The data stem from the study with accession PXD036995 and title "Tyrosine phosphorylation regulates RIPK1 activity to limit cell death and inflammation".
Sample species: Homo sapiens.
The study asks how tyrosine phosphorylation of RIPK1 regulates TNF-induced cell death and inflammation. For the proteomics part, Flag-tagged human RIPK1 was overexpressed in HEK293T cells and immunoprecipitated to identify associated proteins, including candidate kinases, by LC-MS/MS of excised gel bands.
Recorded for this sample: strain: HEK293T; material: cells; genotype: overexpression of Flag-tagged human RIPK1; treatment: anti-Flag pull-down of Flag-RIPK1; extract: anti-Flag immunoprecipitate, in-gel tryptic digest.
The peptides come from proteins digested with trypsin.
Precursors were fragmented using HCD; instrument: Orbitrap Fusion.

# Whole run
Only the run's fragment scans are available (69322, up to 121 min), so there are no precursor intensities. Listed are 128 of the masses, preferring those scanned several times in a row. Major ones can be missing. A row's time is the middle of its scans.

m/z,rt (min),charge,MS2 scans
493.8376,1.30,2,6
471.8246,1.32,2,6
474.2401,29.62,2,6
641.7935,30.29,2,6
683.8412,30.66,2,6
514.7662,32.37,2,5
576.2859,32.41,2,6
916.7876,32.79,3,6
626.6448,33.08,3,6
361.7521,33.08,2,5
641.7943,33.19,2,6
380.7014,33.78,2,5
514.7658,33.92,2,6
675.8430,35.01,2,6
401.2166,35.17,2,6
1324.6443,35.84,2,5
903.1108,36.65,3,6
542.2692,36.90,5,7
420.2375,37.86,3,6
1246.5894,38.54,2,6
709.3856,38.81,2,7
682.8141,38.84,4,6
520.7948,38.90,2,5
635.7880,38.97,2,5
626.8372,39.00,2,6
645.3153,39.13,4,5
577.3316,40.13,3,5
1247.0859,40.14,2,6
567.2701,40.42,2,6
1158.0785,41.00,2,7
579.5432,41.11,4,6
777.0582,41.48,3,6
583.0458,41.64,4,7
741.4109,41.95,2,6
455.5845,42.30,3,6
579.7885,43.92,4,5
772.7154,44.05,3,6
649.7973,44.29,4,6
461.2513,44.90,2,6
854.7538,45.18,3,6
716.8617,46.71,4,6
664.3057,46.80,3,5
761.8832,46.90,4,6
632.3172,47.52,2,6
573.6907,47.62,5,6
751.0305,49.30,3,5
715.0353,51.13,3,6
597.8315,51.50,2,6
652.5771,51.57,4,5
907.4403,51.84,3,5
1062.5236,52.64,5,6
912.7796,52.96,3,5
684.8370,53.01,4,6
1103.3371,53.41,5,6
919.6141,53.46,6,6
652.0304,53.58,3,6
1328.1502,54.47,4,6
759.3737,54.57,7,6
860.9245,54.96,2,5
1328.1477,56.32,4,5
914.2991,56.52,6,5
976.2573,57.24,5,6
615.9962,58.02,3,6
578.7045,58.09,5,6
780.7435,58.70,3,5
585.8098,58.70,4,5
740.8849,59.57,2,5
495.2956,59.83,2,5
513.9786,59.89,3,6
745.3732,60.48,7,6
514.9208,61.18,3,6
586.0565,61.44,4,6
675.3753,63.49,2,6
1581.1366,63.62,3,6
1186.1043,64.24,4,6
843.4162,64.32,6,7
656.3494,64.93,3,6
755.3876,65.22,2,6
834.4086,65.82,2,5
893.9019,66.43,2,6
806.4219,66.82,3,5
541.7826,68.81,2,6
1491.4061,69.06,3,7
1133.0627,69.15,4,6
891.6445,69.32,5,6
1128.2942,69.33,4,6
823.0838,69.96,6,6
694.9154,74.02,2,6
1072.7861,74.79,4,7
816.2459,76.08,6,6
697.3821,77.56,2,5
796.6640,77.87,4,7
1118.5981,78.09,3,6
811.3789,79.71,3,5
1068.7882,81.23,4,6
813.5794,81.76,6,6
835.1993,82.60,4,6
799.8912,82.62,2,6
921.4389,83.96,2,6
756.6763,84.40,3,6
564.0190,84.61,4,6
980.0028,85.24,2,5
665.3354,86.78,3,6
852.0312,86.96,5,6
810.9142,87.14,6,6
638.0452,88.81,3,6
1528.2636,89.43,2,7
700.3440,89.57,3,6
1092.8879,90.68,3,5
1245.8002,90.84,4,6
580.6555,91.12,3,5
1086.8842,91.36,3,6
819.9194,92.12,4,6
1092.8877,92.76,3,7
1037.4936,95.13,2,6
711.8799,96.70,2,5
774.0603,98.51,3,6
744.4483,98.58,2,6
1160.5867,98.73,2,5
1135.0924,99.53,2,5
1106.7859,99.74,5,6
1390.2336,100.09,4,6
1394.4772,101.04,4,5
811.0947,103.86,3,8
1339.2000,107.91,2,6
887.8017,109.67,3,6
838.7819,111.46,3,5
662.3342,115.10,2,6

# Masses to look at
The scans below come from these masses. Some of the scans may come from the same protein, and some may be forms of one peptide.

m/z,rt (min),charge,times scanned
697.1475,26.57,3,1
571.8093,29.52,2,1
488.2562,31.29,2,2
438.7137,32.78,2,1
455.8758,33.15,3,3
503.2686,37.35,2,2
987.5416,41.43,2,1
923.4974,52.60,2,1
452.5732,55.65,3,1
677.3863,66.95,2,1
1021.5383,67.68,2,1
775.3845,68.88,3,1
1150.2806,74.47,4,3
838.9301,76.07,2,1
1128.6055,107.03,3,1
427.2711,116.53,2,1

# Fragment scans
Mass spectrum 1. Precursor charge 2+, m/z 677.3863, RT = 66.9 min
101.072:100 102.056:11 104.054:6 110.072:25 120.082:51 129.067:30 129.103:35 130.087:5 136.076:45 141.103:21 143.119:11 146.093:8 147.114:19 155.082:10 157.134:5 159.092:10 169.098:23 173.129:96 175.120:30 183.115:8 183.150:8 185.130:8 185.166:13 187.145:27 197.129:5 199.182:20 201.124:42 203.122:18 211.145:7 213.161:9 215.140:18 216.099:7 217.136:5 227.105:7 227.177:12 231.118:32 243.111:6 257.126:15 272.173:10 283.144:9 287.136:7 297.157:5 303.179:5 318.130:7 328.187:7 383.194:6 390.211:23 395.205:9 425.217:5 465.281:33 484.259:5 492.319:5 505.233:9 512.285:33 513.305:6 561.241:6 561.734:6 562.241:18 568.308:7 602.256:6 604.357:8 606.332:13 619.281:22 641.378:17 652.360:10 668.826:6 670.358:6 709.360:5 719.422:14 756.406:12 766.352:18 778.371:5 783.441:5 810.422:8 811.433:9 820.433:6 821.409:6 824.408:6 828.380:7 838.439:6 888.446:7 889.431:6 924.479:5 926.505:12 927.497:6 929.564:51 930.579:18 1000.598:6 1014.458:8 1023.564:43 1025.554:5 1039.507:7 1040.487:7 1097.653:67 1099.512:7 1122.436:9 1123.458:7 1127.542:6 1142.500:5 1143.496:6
Putative IDs:
1. GAQPAPLLC(cam)SVLK: 99%
Protein: Leucine-rich repeat-containing protein 41 (LRRC41, Q15345)
Fragment assignments: 101.072 [a2+], 129.067 [b2+], 129.103 [y1-H2O+], 130.087 [y1-NH3+], 147.114 [y1+], 257.126 [b3+], 297.157 [int(AQP)], 425.217 [b5+], 465.281 [y8++], 492.319 [int(PAPLL)], 604.357 [y11-H2O++], 606.332 [y5+], 719.422 [y6+], 929.564 [y8+], 1000.598 [y9+], 1097.653 [y10+]
Probably mixed in: MVVPGLDGAQIPR/2 at m/z 676.88, with 175.120 [y1+], 231.118 [b2+], 272.173 [y2+], 484.259 [b5+], 641.378 [y6+], 756.406 [y7+], 926.505 [y9+], 1023.564 [y10+]

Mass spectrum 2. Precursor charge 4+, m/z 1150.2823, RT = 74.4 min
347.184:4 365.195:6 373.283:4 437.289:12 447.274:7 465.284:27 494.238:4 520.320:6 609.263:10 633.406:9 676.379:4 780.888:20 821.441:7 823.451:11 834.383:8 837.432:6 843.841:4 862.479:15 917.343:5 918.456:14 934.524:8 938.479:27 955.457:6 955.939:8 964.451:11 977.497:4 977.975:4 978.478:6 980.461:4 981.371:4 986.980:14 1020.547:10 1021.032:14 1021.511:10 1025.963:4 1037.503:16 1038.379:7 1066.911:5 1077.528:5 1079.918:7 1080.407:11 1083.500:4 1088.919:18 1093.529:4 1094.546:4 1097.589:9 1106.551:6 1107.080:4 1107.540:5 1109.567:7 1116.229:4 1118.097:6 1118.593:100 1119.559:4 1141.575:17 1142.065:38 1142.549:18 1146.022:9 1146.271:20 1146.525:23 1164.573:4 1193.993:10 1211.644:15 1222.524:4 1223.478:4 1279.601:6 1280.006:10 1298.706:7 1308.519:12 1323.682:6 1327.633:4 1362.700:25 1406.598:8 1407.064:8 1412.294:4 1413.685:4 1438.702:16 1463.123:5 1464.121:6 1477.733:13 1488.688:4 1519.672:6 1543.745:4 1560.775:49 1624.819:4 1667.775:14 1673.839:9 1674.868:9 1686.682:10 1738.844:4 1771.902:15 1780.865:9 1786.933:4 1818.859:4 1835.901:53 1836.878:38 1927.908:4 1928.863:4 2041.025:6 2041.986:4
Putative IDs: none found

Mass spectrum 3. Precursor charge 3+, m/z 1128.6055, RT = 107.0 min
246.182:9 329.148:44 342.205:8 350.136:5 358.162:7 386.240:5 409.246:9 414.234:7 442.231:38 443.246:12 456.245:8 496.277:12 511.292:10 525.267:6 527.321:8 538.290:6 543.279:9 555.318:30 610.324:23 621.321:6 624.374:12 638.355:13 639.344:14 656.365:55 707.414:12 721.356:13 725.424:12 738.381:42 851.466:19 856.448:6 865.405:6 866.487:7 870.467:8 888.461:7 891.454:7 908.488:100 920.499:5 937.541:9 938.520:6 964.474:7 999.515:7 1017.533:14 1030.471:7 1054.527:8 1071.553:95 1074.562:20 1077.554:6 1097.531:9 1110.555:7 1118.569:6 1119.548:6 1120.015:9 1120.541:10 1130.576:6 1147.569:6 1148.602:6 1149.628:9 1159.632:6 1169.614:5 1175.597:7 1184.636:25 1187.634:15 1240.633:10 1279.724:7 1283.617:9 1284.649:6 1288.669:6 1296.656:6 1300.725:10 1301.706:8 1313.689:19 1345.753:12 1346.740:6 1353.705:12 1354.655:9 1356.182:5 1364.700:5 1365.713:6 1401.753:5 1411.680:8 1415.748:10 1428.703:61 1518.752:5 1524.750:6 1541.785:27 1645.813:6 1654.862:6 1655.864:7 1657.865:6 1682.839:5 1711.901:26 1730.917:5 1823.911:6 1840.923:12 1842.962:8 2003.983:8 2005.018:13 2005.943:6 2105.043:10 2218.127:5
Putative IDs:
1. NVDLLTPLATQLTYEGLIDEIYGIQNSYVK: 99%
Protein: Vacuolar protein sorting-associated protein 33A (VPS33A, Q96AX1)
Fragment assignments: 246.182 [y2+], 329.148 [b3+], 342.205 [int(DLL)], 350.136 [int(YEG)], 358.162 [int(IDE)], 409.246 [y3+], 414.234 [a4+], 442.231 [b4+], 496.277 [y4+], 511.292 [int(PLATQ)], 527.321 [a5+], 538.290 [b5-NH3+], 555.318 [b5+], 610.324 [y5+], 624.374 [int(PLATQL)], 638.355 [b6-H2O+], 639.344 [b6-NH3+], 656.365 [b6+], 721.356 [y6-NH3+], 738.381 [y6+], 851.466 [y7+], 856.448 [y15++], 866.487 [b8+], 891.454 [y8-NH3+], 908.488 [y8+], 920.499 [b9-NH3+], 937.541 [b9+], 1054.527 [y9-NH3+], 1071.553 [y9+], 1149.628 [b11-NH3+], 1184.636 [y10+], 1279.724 [b12+], 1296.656 [y11-NH3+], 1313.689 [y11+], 1356.182 [y24-NH3++], 1364.700 [y24++], 1411.680 [y12-NH3+], 1428.703 [y12+], 1524.750 [y13-NH3+], 1541.785 [y13+], 1654.862 [y14+], 1655.864 [b15-NH3+], 1711.901 [y15+], 1823.911 [y16-NH3+], 1840.923 [y16+], 1842.962 [b17+], 2003.983 [y17+], 2105.043 [y18+], 2218.127 [y19+]

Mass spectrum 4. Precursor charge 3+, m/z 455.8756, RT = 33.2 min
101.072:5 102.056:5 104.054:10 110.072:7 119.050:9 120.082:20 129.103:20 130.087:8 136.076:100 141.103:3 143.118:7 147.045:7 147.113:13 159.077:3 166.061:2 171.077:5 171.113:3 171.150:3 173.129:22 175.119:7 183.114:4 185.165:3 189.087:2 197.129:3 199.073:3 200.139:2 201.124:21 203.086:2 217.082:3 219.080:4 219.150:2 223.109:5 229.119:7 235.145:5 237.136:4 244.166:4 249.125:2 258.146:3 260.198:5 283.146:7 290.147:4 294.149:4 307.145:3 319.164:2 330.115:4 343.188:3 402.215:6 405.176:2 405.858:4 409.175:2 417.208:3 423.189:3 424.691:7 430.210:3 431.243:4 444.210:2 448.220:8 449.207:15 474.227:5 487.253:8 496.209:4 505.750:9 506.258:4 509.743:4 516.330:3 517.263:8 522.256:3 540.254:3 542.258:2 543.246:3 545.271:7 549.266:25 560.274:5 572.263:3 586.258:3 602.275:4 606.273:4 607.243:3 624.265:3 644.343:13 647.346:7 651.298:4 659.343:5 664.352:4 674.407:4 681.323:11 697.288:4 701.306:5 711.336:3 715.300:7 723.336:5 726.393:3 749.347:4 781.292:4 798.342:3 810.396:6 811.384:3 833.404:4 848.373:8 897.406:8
Putative IDs:
1. ESMAVFEQHC(cam)K: 90%
Protein: Mitogen-activated protein kinase kinase kinase 7 (MAP3K7, O43318)
Fragment assignments: 101.072 [imm. Q], 102.056 [a1+], 104.054 [imm. M], 110.072 [imm. H], 120.082 [imm. F], 129.103 [y1-H2O+], 130.087 [y1-NH3+], 147.113 [y1+], 189.087 [a2+], 199.073 [b2-H2O+], 217.082 [b2+], 307.145 [y2+], 330.115 [b3-H2O+], 424.691 [y6++], 474.227 [y7++], 509.743 [y8++], 572.263 [y4+], 701.306 [y5+], 848.373 [y6+]

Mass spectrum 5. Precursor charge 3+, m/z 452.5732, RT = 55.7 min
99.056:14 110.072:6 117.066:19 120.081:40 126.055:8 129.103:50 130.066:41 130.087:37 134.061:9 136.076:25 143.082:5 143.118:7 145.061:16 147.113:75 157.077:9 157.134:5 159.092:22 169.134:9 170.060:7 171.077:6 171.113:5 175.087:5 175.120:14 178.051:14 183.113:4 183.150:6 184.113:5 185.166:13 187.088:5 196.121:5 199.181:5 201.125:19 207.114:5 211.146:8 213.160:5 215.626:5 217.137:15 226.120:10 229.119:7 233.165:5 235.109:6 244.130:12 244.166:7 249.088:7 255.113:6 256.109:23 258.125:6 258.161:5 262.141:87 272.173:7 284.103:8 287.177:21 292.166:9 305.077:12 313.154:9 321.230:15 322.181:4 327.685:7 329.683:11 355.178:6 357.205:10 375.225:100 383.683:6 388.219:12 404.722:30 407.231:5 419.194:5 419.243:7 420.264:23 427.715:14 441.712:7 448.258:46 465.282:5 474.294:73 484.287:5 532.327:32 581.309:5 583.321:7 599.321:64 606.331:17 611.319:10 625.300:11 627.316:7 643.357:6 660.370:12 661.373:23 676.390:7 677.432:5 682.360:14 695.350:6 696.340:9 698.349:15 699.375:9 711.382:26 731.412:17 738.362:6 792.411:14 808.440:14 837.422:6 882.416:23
Putative IDs: no reliable match

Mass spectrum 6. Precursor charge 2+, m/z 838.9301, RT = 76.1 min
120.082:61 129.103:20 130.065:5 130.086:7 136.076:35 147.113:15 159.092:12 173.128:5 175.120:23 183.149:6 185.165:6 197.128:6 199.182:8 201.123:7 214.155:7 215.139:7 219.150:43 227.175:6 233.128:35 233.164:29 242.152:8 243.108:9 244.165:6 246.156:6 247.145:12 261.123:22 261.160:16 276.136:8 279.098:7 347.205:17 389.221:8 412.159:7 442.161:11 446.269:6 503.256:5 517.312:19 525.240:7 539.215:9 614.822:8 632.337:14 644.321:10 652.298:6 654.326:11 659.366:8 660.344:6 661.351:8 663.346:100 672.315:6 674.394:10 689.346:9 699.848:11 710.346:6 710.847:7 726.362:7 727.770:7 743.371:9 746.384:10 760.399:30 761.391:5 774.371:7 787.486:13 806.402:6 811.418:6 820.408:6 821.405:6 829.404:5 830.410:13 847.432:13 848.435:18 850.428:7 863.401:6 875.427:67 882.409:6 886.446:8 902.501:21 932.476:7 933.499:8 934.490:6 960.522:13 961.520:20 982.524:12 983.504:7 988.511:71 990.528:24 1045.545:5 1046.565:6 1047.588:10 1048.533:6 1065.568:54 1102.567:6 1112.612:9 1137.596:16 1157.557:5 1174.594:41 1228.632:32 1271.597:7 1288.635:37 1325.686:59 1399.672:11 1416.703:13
Putative IDs:
1. LFQNWLDQDAVTAR: 99%
Protein: Leucine-rich repeat-containing protein 41 (LRRC41, Q15345)
Fragment assignments: 120.082 [imm. F], 159.092 [imm. W], 175.120 [y1+], 233.164 [a2+], 246.156 [y2+], 261.160 [b2+], 347.205 [y3+], 389.221 [b3+], 446.269 [y4+], 503.256 [b4+], 517.312 [y5+], 632.337 [y6+], 661.351 [a5+], 672.315 [b5-NH3+], 689.346 [b5+], 699.848 [y12-H2O++], 743.371 [y7-NH3+], 760.399 [y7+], 830.410 [precursor-NH3++], 875.427 [y8+], 988.511 [y9+], 1157.557 [y10-NH3+], 1174.594 [y10+], 1271.597 [y11-NH3+], 1288.635 [y11+], 1399.672 [y12-NH3+], 1416.703 [y12+]

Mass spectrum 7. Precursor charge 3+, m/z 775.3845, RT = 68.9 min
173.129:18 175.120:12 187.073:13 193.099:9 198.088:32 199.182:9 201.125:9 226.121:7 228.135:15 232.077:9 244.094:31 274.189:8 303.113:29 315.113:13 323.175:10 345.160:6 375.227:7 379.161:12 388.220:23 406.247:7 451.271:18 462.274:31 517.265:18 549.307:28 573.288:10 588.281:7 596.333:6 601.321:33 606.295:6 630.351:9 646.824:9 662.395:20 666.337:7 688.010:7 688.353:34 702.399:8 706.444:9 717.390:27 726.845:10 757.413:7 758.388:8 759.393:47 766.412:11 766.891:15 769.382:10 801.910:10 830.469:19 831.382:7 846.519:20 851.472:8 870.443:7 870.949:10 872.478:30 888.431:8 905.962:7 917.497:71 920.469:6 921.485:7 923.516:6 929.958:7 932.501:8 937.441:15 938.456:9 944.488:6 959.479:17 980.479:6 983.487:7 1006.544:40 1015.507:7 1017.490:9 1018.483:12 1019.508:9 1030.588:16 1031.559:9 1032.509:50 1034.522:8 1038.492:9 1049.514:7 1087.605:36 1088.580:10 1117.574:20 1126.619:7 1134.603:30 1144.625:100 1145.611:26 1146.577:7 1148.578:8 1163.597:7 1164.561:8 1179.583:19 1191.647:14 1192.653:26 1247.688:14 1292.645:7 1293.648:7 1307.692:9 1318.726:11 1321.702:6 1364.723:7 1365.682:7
Putative IDs:
1. KPPQPPGPC(cam)WFC(cam)LASPEVEK: 99%
Protein: CWF19-like protein 1 (CWF19L1, Q69YN2)
Fragment assignments: 315.113 [int(GPC(cam))], 323.175 [int(PPQ)], 345.160 [int(C(cam)LA)], 375.227 [y3+], 451.271 [b4+], 573.288 [b10++], 601.321 [y5+], 646.824 [b11++], 688.353 [y6+], 702.399 [b7+], 726.845 [b12++], 759.393 [y7+], 769.382 [precursor-H2O+++], 831.382 [y14-H2O++], 872.478 [y8+], 937.441 [y16++], 959.479 [b9+], 1032.509 [y9+], 1179.583 [y10+], 1292.645 [b11+], 1293.648 [b11+ isotope], 1365.682 [y11+]

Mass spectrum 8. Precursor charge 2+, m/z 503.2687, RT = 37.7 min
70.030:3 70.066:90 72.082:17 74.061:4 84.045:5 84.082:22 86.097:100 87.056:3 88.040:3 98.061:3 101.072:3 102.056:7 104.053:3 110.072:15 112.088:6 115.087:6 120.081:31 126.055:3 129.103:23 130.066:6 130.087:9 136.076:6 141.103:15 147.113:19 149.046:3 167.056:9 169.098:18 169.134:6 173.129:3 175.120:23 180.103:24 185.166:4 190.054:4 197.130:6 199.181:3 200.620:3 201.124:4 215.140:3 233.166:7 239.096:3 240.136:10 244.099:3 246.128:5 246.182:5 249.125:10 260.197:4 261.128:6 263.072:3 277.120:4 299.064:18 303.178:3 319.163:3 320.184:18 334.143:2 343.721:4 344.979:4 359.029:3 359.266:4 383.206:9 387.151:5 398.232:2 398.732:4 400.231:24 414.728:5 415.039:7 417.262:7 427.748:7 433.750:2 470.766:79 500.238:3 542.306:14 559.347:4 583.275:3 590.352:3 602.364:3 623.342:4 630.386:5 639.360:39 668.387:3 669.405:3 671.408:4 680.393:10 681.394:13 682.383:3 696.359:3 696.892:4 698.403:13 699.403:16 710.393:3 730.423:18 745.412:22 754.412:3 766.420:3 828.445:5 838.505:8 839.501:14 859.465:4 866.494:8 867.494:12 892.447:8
Putative IDs:
1. LM(ox)DAAELVK: 99%
Protein: CWF19-like protein 1 (CWF19L1, Q69YN2)
Fragment assignments: 72.082 [imm. V], 84.045 [imm. E-H2O], 84.082 [imm. K-NH3], 86.097 [imm. L/I], 88.040 [imm. D], 102.056 [imm. E], 104.053 [imm. M], 129.103 [y1-H2O+], 130.087 [y1-NH3+], 147.113 [y1+], 197.130 [b2-CH4SO+], 246.182 [y2+], 261.128 [b2+], 359.266 [y3+], 559.347 [y5+], 583.275 [b6-CH4SO+], 630.386 [y6+], 696.359 [b7-CH4SO+], 745.412 [y7+], 828.445 [y8-CH4SO+], 892.447 [y8+]
Probably mixed in: LFRPPSPAPAAPGAR/3 at m/z 502.29, with 175.120 [y1+], 303.178 [y3+], 400.231 [y4+], 417.262 [b3+], 542.306 [y6+], 639.360 [y7+], 698.403 [b6+], 710.393 [y8+], 866.494 [b8+]

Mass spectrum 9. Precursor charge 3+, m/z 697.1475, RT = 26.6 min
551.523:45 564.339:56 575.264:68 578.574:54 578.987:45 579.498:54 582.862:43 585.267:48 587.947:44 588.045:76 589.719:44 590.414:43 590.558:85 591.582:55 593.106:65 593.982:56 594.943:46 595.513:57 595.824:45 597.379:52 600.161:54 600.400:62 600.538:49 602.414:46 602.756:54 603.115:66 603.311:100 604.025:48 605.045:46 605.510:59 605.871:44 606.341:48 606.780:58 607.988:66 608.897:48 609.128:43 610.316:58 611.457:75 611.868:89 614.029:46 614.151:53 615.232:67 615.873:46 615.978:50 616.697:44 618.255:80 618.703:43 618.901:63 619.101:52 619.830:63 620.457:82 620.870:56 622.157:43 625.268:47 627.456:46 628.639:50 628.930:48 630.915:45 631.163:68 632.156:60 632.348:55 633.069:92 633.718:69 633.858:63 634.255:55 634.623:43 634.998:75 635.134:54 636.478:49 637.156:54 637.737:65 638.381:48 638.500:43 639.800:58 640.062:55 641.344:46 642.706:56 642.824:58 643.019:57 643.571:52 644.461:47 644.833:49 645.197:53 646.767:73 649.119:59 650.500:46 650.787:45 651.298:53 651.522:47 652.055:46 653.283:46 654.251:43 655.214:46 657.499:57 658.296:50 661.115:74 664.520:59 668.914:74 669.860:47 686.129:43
Putative IDs: not identified

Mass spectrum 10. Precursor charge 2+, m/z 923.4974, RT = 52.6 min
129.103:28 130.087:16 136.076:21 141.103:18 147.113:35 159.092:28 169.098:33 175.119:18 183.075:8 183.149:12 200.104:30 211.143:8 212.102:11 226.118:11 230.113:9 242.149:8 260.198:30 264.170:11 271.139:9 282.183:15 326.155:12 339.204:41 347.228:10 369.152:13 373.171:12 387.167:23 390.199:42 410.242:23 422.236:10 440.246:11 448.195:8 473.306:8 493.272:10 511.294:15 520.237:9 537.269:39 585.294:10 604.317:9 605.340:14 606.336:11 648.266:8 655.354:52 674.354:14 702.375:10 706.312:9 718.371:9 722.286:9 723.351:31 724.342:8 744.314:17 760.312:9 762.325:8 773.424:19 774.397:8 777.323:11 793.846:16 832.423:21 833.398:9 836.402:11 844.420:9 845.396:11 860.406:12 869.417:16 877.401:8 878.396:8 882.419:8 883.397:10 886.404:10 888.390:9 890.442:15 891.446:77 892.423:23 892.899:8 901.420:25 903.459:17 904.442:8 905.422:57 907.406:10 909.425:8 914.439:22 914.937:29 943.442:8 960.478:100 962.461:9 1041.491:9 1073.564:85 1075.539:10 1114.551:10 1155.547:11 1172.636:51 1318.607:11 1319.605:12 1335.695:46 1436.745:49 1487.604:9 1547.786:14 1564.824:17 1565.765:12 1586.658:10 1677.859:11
Putative IDs:
1. APIQTYVLGANNQETVK: 99%
Protein: CWF19-like protein 1 (CWF19L1, Q69YN2)
Fragment assignments: 129.103 [y1-H2O+], 130.087 [y1-NH3+], 136.076 [imm. Y], 141.103 [a2+], 147.113 [y1+], 169.098 [b2+], 242.149 [int(LGA)], 264.170 [b3-H2O+], 282.183 [b3+], 339.204 [int(PIQ)], 347.228 [y3+], 410.242 [b4+], 511.294 [b5+], 674.354 [b6+], 718.371 [y6+], 773.424 [b7+], 774.397 [y14-NH3++], 832.423 [y7+], 903.459 [y8+], 960.478 [y9+], 1073.564 [y10+], 1172.636 [y11+], 1335.695 [y12+], 1436.745 [y13+], 1547.786 [y14-NH3+]

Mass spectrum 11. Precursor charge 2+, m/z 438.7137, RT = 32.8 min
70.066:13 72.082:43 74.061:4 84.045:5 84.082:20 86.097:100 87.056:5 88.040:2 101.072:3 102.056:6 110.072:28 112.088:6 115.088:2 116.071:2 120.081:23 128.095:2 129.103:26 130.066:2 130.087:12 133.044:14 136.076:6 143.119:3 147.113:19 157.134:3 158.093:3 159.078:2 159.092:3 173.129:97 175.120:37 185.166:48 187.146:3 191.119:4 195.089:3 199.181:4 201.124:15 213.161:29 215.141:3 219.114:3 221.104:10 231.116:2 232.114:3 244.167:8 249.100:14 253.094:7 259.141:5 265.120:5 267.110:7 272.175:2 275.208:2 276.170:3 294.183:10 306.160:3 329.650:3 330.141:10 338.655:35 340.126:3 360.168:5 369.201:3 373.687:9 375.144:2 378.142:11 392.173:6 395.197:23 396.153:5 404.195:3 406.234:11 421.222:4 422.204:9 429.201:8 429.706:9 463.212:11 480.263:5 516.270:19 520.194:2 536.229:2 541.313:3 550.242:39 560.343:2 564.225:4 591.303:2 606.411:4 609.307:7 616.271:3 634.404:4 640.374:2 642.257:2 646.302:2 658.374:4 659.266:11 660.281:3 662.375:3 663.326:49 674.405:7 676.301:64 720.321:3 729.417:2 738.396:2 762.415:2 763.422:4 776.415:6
Putative IDs:
1. SLRC(triox)GHR: 85%
Protein: NFX1-type zinc finger-containing protein 1 (ZNFX1, Q9P2E3)
Fragment assignments: 86.097 [imm. L/I], 110.072 [imm. H], 112.088 [imm. R-NH3], 158.093 [y1-NH3+], 173.129 [a2+], 175.120 [y1+], 201.124 [b2+], 330.141 [y5-NH3++], 338.655 [y5++], 369.201 [y3+], 395.197 [y6++], 429.706 [precursor-H2O++], 520.194 [y4+], 659.266 [y5-NH3+], 676.301 [y5+]

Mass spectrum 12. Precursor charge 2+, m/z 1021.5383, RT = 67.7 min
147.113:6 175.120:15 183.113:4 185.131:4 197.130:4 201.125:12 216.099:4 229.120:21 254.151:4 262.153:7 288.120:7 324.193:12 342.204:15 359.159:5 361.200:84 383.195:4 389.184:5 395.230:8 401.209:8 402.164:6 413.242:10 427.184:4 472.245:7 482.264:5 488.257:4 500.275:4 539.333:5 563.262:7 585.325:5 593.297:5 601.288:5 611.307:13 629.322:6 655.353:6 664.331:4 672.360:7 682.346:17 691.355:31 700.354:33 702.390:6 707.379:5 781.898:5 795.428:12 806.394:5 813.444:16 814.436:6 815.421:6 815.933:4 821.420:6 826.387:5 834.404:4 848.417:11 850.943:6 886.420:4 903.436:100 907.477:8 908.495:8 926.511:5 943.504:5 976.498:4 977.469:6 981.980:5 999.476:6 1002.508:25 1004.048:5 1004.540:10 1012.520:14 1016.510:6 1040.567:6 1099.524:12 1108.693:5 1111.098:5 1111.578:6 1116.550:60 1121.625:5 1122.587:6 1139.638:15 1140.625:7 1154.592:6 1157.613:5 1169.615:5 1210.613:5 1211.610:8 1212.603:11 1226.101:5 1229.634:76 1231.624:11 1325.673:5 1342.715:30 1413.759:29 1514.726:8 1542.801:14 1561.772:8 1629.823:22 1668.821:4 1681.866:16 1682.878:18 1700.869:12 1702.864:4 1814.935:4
Putative IDs:
1. EVLASEAILNVPDKSDWR: 99%
Protein: CWF19-like protein 1 (CWF19L1, Q69YN2)
Fragment assignments: 175.120 [y1+], 185.131 [int(LA)], 197.130 [int(VP)], 201.125 [a2+], 229.120 [b2+], 288.120 [int(ASE)], 324.193 [b3-H2O+], 342.204 [b3+], 359.159 [int(ASEA)], 361.200 [y2+], 395.230 [b4-H2O+], 401.209 [int(LASE)], 413.242 [b4+], 482.264 [b5-H2O+], 500.275 [b5+], 563.262 [y4+], 611.307 [b6-H2O+], 629.322 [b6+], 672.360 [a7+], 682.346 [b7-H2O+], 691.355 [y5+], 700.354 [b7+], 707.379 [y12++], 795.428 [b8-H2O+], 813.444 [b8+], 815.421 [y14++], 850.943 [y15++], 886.420 [y7-NH3+], 903.436 [y7+], 907.477 [y16++], 1002.508 [y8+], 1040.567 [b10+], 1099.524 [y9-NH3+], 1116.550 [y9+], 1121.625 [b11-H2O+], 1139.638 [b11+], 1212.603 [y10-NH3+], 1229.634 [y10+], 1342.715 [y11+], 1413.759 [y12+], 1542.801 [y13+], 1629.823 [y14+], 1681.866 [b16+], 1682.878 [b16+ isotope], 1700.869 [y15+]

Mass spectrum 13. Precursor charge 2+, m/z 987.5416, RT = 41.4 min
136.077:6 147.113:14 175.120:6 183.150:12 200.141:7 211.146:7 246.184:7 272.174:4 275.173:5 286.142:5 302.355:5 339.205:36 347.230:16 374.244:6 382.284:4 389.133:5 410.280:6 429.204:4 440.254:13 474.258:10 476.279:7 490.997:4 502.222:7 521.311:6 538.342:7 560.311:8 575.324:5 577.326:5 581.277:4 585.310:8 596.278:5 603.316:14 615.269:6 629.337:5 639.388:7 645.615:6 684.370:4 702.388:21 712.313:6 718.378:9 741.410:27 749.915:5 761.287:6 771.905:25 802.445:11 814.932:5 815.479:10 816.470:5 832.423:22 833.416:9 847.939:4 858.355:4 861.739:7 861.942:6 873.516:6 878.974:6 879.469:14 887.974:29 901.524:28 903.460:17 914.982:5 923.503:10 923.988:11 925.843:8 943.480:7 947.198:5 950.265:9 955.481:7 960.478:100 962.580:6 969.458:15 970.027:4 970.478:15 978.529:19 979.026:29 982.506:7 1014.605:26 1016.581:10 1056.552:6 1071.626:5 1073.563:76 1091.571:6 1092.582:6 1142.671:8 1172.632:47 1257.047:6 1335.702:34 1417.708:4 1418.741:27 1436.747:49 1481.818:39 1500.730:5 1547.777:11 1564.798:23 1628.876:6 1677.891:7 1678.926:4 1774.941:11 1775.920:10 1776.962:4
Compared with scan 10, this peptide measures about 128.09 Da heavier. The peaks in common include scan 10's y6+, y7+, y8+, y9+, y10+, y11+, y12+ and y13+. Shifted by that mass: scan 10's b3+ to 410.280 (b4+ here), b4+ to 538.342 (b5+ here), b5+ to 639.388 (b6+ here), b6+ to 802.445 (b7+ here), b7+ to 901.524 (b8+ here).
Putative IDs:
1. KAPIQTYVLGANNQETVK: 99%
Protein: CWF19-like protein 1 (CWF19L1, Q69YN2)
Fragment assignments: 136.077 [imm. Y], 147.113 [y1+], 183.150 [int(PI-CO)], 200.141 [b2+], 211.146 [int(PI)], 246.184 [y2+], 339.205 [int(PIQ)], 347.230 [y3+], 382.284 [a4+], 410.280 [b4+], 440.254 [int(PIQT)], 476.279 [y4+], 521.311 [b5-NH3+], 538.342 [b5+], 603.316 [int(PIQTY)], 639.388 [b6+], 702.388 [int(PIQTYV)], 718.378 [y6+], 749.915 [b14++], 802.445 [b7+], 832.423 [y7+], 878.974 [y16-H2O++], 879.469 [y16-NH3++], 887.974 [y16++], 901.524 [b8+], 903.460 [y8+], 914.982 [y17-NH3++], 923.503 [y17++], 960.478 [y9+], 978.529 [precursor-H2O++], 979.026 [precursor-NH3++], 1014.605 [b9+], 1056.552 [y10-NH3+], 1071.626 [b10+], 1073.563 [y10+], 1142.671 [b11+], 1172.632 [y11+], 1335.702 [y12+], 1418.741 [y13-H2O+], 1436.747 [y13+], 1547.777 [y14-NH3+], 1564.798 [y14+], 1677.891 [y15+], 1774.941 [y16+]

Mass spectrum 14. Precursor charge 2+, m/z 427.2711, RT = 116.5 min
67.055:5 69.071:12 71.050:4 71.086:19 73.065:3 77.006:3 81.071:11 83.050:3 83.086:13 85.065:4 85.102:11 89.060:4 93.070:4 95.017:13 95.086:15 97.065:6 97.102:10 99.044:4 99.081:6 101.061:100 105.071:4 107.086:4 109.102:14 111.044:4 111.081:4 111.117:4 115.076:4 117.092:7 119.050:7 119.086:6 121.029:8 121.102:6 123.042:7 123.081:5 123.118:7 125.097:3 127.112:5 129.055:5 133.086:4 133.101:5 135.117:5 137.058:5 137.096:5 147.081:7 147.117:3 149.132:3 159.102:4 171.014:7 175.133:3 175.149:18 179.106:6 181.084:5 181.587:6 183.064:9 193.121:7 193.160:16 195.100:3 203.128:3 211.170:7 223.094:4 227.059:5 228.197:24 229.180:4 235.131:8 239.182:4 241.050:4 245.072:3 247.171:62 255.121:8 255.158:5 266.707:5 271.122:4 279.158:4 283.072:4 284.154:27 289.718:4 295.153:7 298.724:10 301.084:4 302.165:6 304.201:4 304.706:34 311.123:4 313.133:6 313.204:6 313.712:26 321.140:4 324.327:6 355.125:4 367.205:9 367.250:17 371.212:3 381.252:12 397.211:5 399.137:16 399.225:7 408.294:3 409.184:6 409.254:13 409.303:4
Putative IDs: no reliable match

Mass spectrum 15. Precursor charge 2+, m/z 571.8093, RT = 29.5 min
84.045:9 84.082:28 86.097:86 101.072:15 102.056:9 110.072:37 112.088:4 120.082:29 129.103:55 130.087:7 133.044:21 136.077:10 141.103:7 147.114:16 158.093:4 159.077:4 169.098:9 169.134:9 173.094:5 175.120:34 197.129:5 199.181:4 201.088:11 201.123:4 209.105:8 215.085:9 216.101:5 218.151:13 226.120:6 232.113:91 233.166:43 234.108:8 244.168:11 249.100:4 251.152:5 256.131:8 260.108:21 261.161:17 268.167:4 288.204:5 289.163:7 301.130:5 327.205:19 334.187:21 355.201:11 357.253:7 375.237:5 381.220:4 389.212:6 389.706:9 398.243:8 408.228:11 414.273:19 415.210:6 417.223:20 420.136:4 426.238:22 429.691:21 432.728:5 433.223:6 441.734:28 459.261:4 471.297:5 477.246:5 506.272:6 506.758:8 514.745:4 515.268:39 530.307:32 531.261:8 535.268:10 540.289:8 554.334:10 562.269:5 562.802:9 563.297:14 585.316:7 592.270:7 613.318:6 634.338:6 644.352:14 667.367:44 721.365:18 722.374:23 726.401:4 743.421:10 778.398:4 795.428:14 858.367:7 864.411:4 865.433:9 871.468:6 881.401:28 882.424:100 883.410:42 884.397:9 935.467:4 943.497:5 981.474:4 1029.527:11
Putative IDs:
1. IFSQHLQNR: 99%
Protein: Presequence protease, mitochondrial (PITRM1, Q5JRX3)
Fragment assignments: 84.045 [imm. Q-NH3], 86.097 [imm. L/I], 101.072 [imm. Q], 110.072 [imm. H], 112.088 [imm. R-NH3], 120.082 [imm. F], 158.093 [y1-NH3+], 175.120 [y1+], 233.166 [a2+], 261.161 [b2+], 289.163 [y2+], 334.187 [y5++], 389.706 [y6-NH3++], 417.223 [y3+], 432.728 [y7-H2O++], 433.223 [y7-NH3++], 441.734 [y7++], 506.758 [y8-NH3++], 515.268 [y8++], 530.307 [y4+], 562.802 [precursor-H2O++], 563.297 [precursor-NH3++], 585.316 [a5+], 613.318 [b5+], 667.367 [y5+], 726.401 [b6+], 778.398 [y6-NH3+], 795.428 [y6+], 865.433 [y7-NH3+], 1029.527 [y8+]
Probably mixed in: C(cam)VC(cam)SVC(cam)TVR/2 at m/z 570.75, with 260.108 [b2+], 375.237 [y3+], 420.136 [b3+], 535.268 [y4+], 634.338 [y5+], 881.401 [y7+]

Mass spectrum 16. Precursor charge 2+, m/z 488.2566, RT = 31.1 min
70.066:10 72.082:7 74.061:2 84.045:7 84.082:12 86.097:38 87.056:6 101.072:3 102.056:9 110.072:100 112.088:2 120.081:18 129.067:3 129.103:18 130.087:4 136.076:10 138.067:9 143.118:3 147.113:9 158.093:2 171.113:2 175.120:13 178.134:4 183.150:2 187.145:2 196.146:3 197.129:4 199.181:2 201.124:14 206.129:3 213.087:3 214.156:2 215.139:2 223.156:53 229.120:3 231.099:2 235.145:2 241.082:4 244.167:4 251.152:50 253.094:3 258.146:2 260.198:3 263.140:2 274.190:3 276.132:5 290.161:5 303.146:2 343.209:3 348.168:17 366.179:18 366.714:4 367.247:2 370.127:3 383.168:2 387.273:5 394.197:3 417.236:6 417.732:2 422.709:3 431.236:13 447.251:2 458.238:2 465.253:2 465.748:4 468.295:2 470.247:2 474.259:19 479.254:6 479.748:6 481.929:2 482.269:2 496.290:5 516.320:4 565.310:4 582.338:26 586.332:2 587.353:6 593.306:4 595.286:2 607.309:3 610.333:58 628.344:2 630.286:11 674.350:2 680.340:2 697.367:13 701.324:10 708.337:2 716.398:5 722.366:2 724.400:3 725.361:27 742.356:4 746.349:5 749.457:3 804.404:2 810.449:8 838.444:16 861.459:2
Putative IDs:
1. HLDGPPSPR: 90%
Protein: Protein PML (PML, P29590)
Fragment assignments: 70.066 [imm. P], 86.097 [imm. L/I], 110.072 [imm. H], 112.088 [imm. R-NH3], 158.093 [y1-NH3+], 175.120 [y1+], 201.124 [int(LD-CO)], 223.156 [a2+], 229.120 [int(LD)], 251.152 [b2+], 348.168 [b3-H2O+], 366.179 [b3+], 479.254 [precursor-H2O++], 479.748 [precursor-NH3++], 593.306 [y6-NH3+], 610.333 [y6+], 708.337 [y7-NH3+], 725.361 [y7+], 838.444 [y8+]

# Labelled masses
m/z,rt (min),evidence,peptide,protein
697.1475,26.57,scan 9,not assigned,-
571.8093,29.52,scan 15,IFSQHLQNR,PITRM1
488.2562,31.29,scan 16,HLDGPPSPR,PML
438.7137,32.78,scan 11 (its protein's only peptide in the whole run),SLRC(triox)GHR,ZNFX1 (rests on one peptide)
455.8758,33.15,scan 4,ESMAVFEQHC(cam)K,MAP3K7
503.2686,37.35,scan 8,LM(ox)DAAELVK,CWF19L1
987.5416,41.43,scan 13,KAPIQTYVLGANNQETVK,CWF19L1
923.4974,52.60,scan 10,APIQTYVLGANNQETVK,CWF19L1
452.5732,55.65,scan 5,not assigned,-
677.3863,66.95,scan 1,GAQPAPLLC(cam)SVLK,LRRC41
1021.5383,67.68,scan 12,EVLASEAILNVPDKSDWR,CWF19L1
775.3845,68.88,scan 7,KPPQPPGPC(cam)WFC(cam)LASPEVEK,CWF19L1
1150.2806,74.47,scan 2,not assigned,-
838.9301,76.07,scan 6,LFQNWLDQDAVTAR,LRRC41
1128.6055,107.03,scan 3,NVDLLTPLATQLTYEGLIDEIYGIQNSYVK,VPS33A
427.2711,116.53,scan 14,not assigned,-

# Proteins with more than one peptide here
- Scans 1 and 6: 2 peptides of Leucine-rich repeat-containing protein 41 (LRRC41, Q15345). These scans cover residues 599-611 and 769-782 of its 812 residues.
- Scans 7, 8, 10, 12 and 13: 5 peptides of CWF19-like protein 1 (CWF19L1, Q69YN2). These scans cover residues 62-79, 248-256, 320-339 and 492-509 of its 538 residues.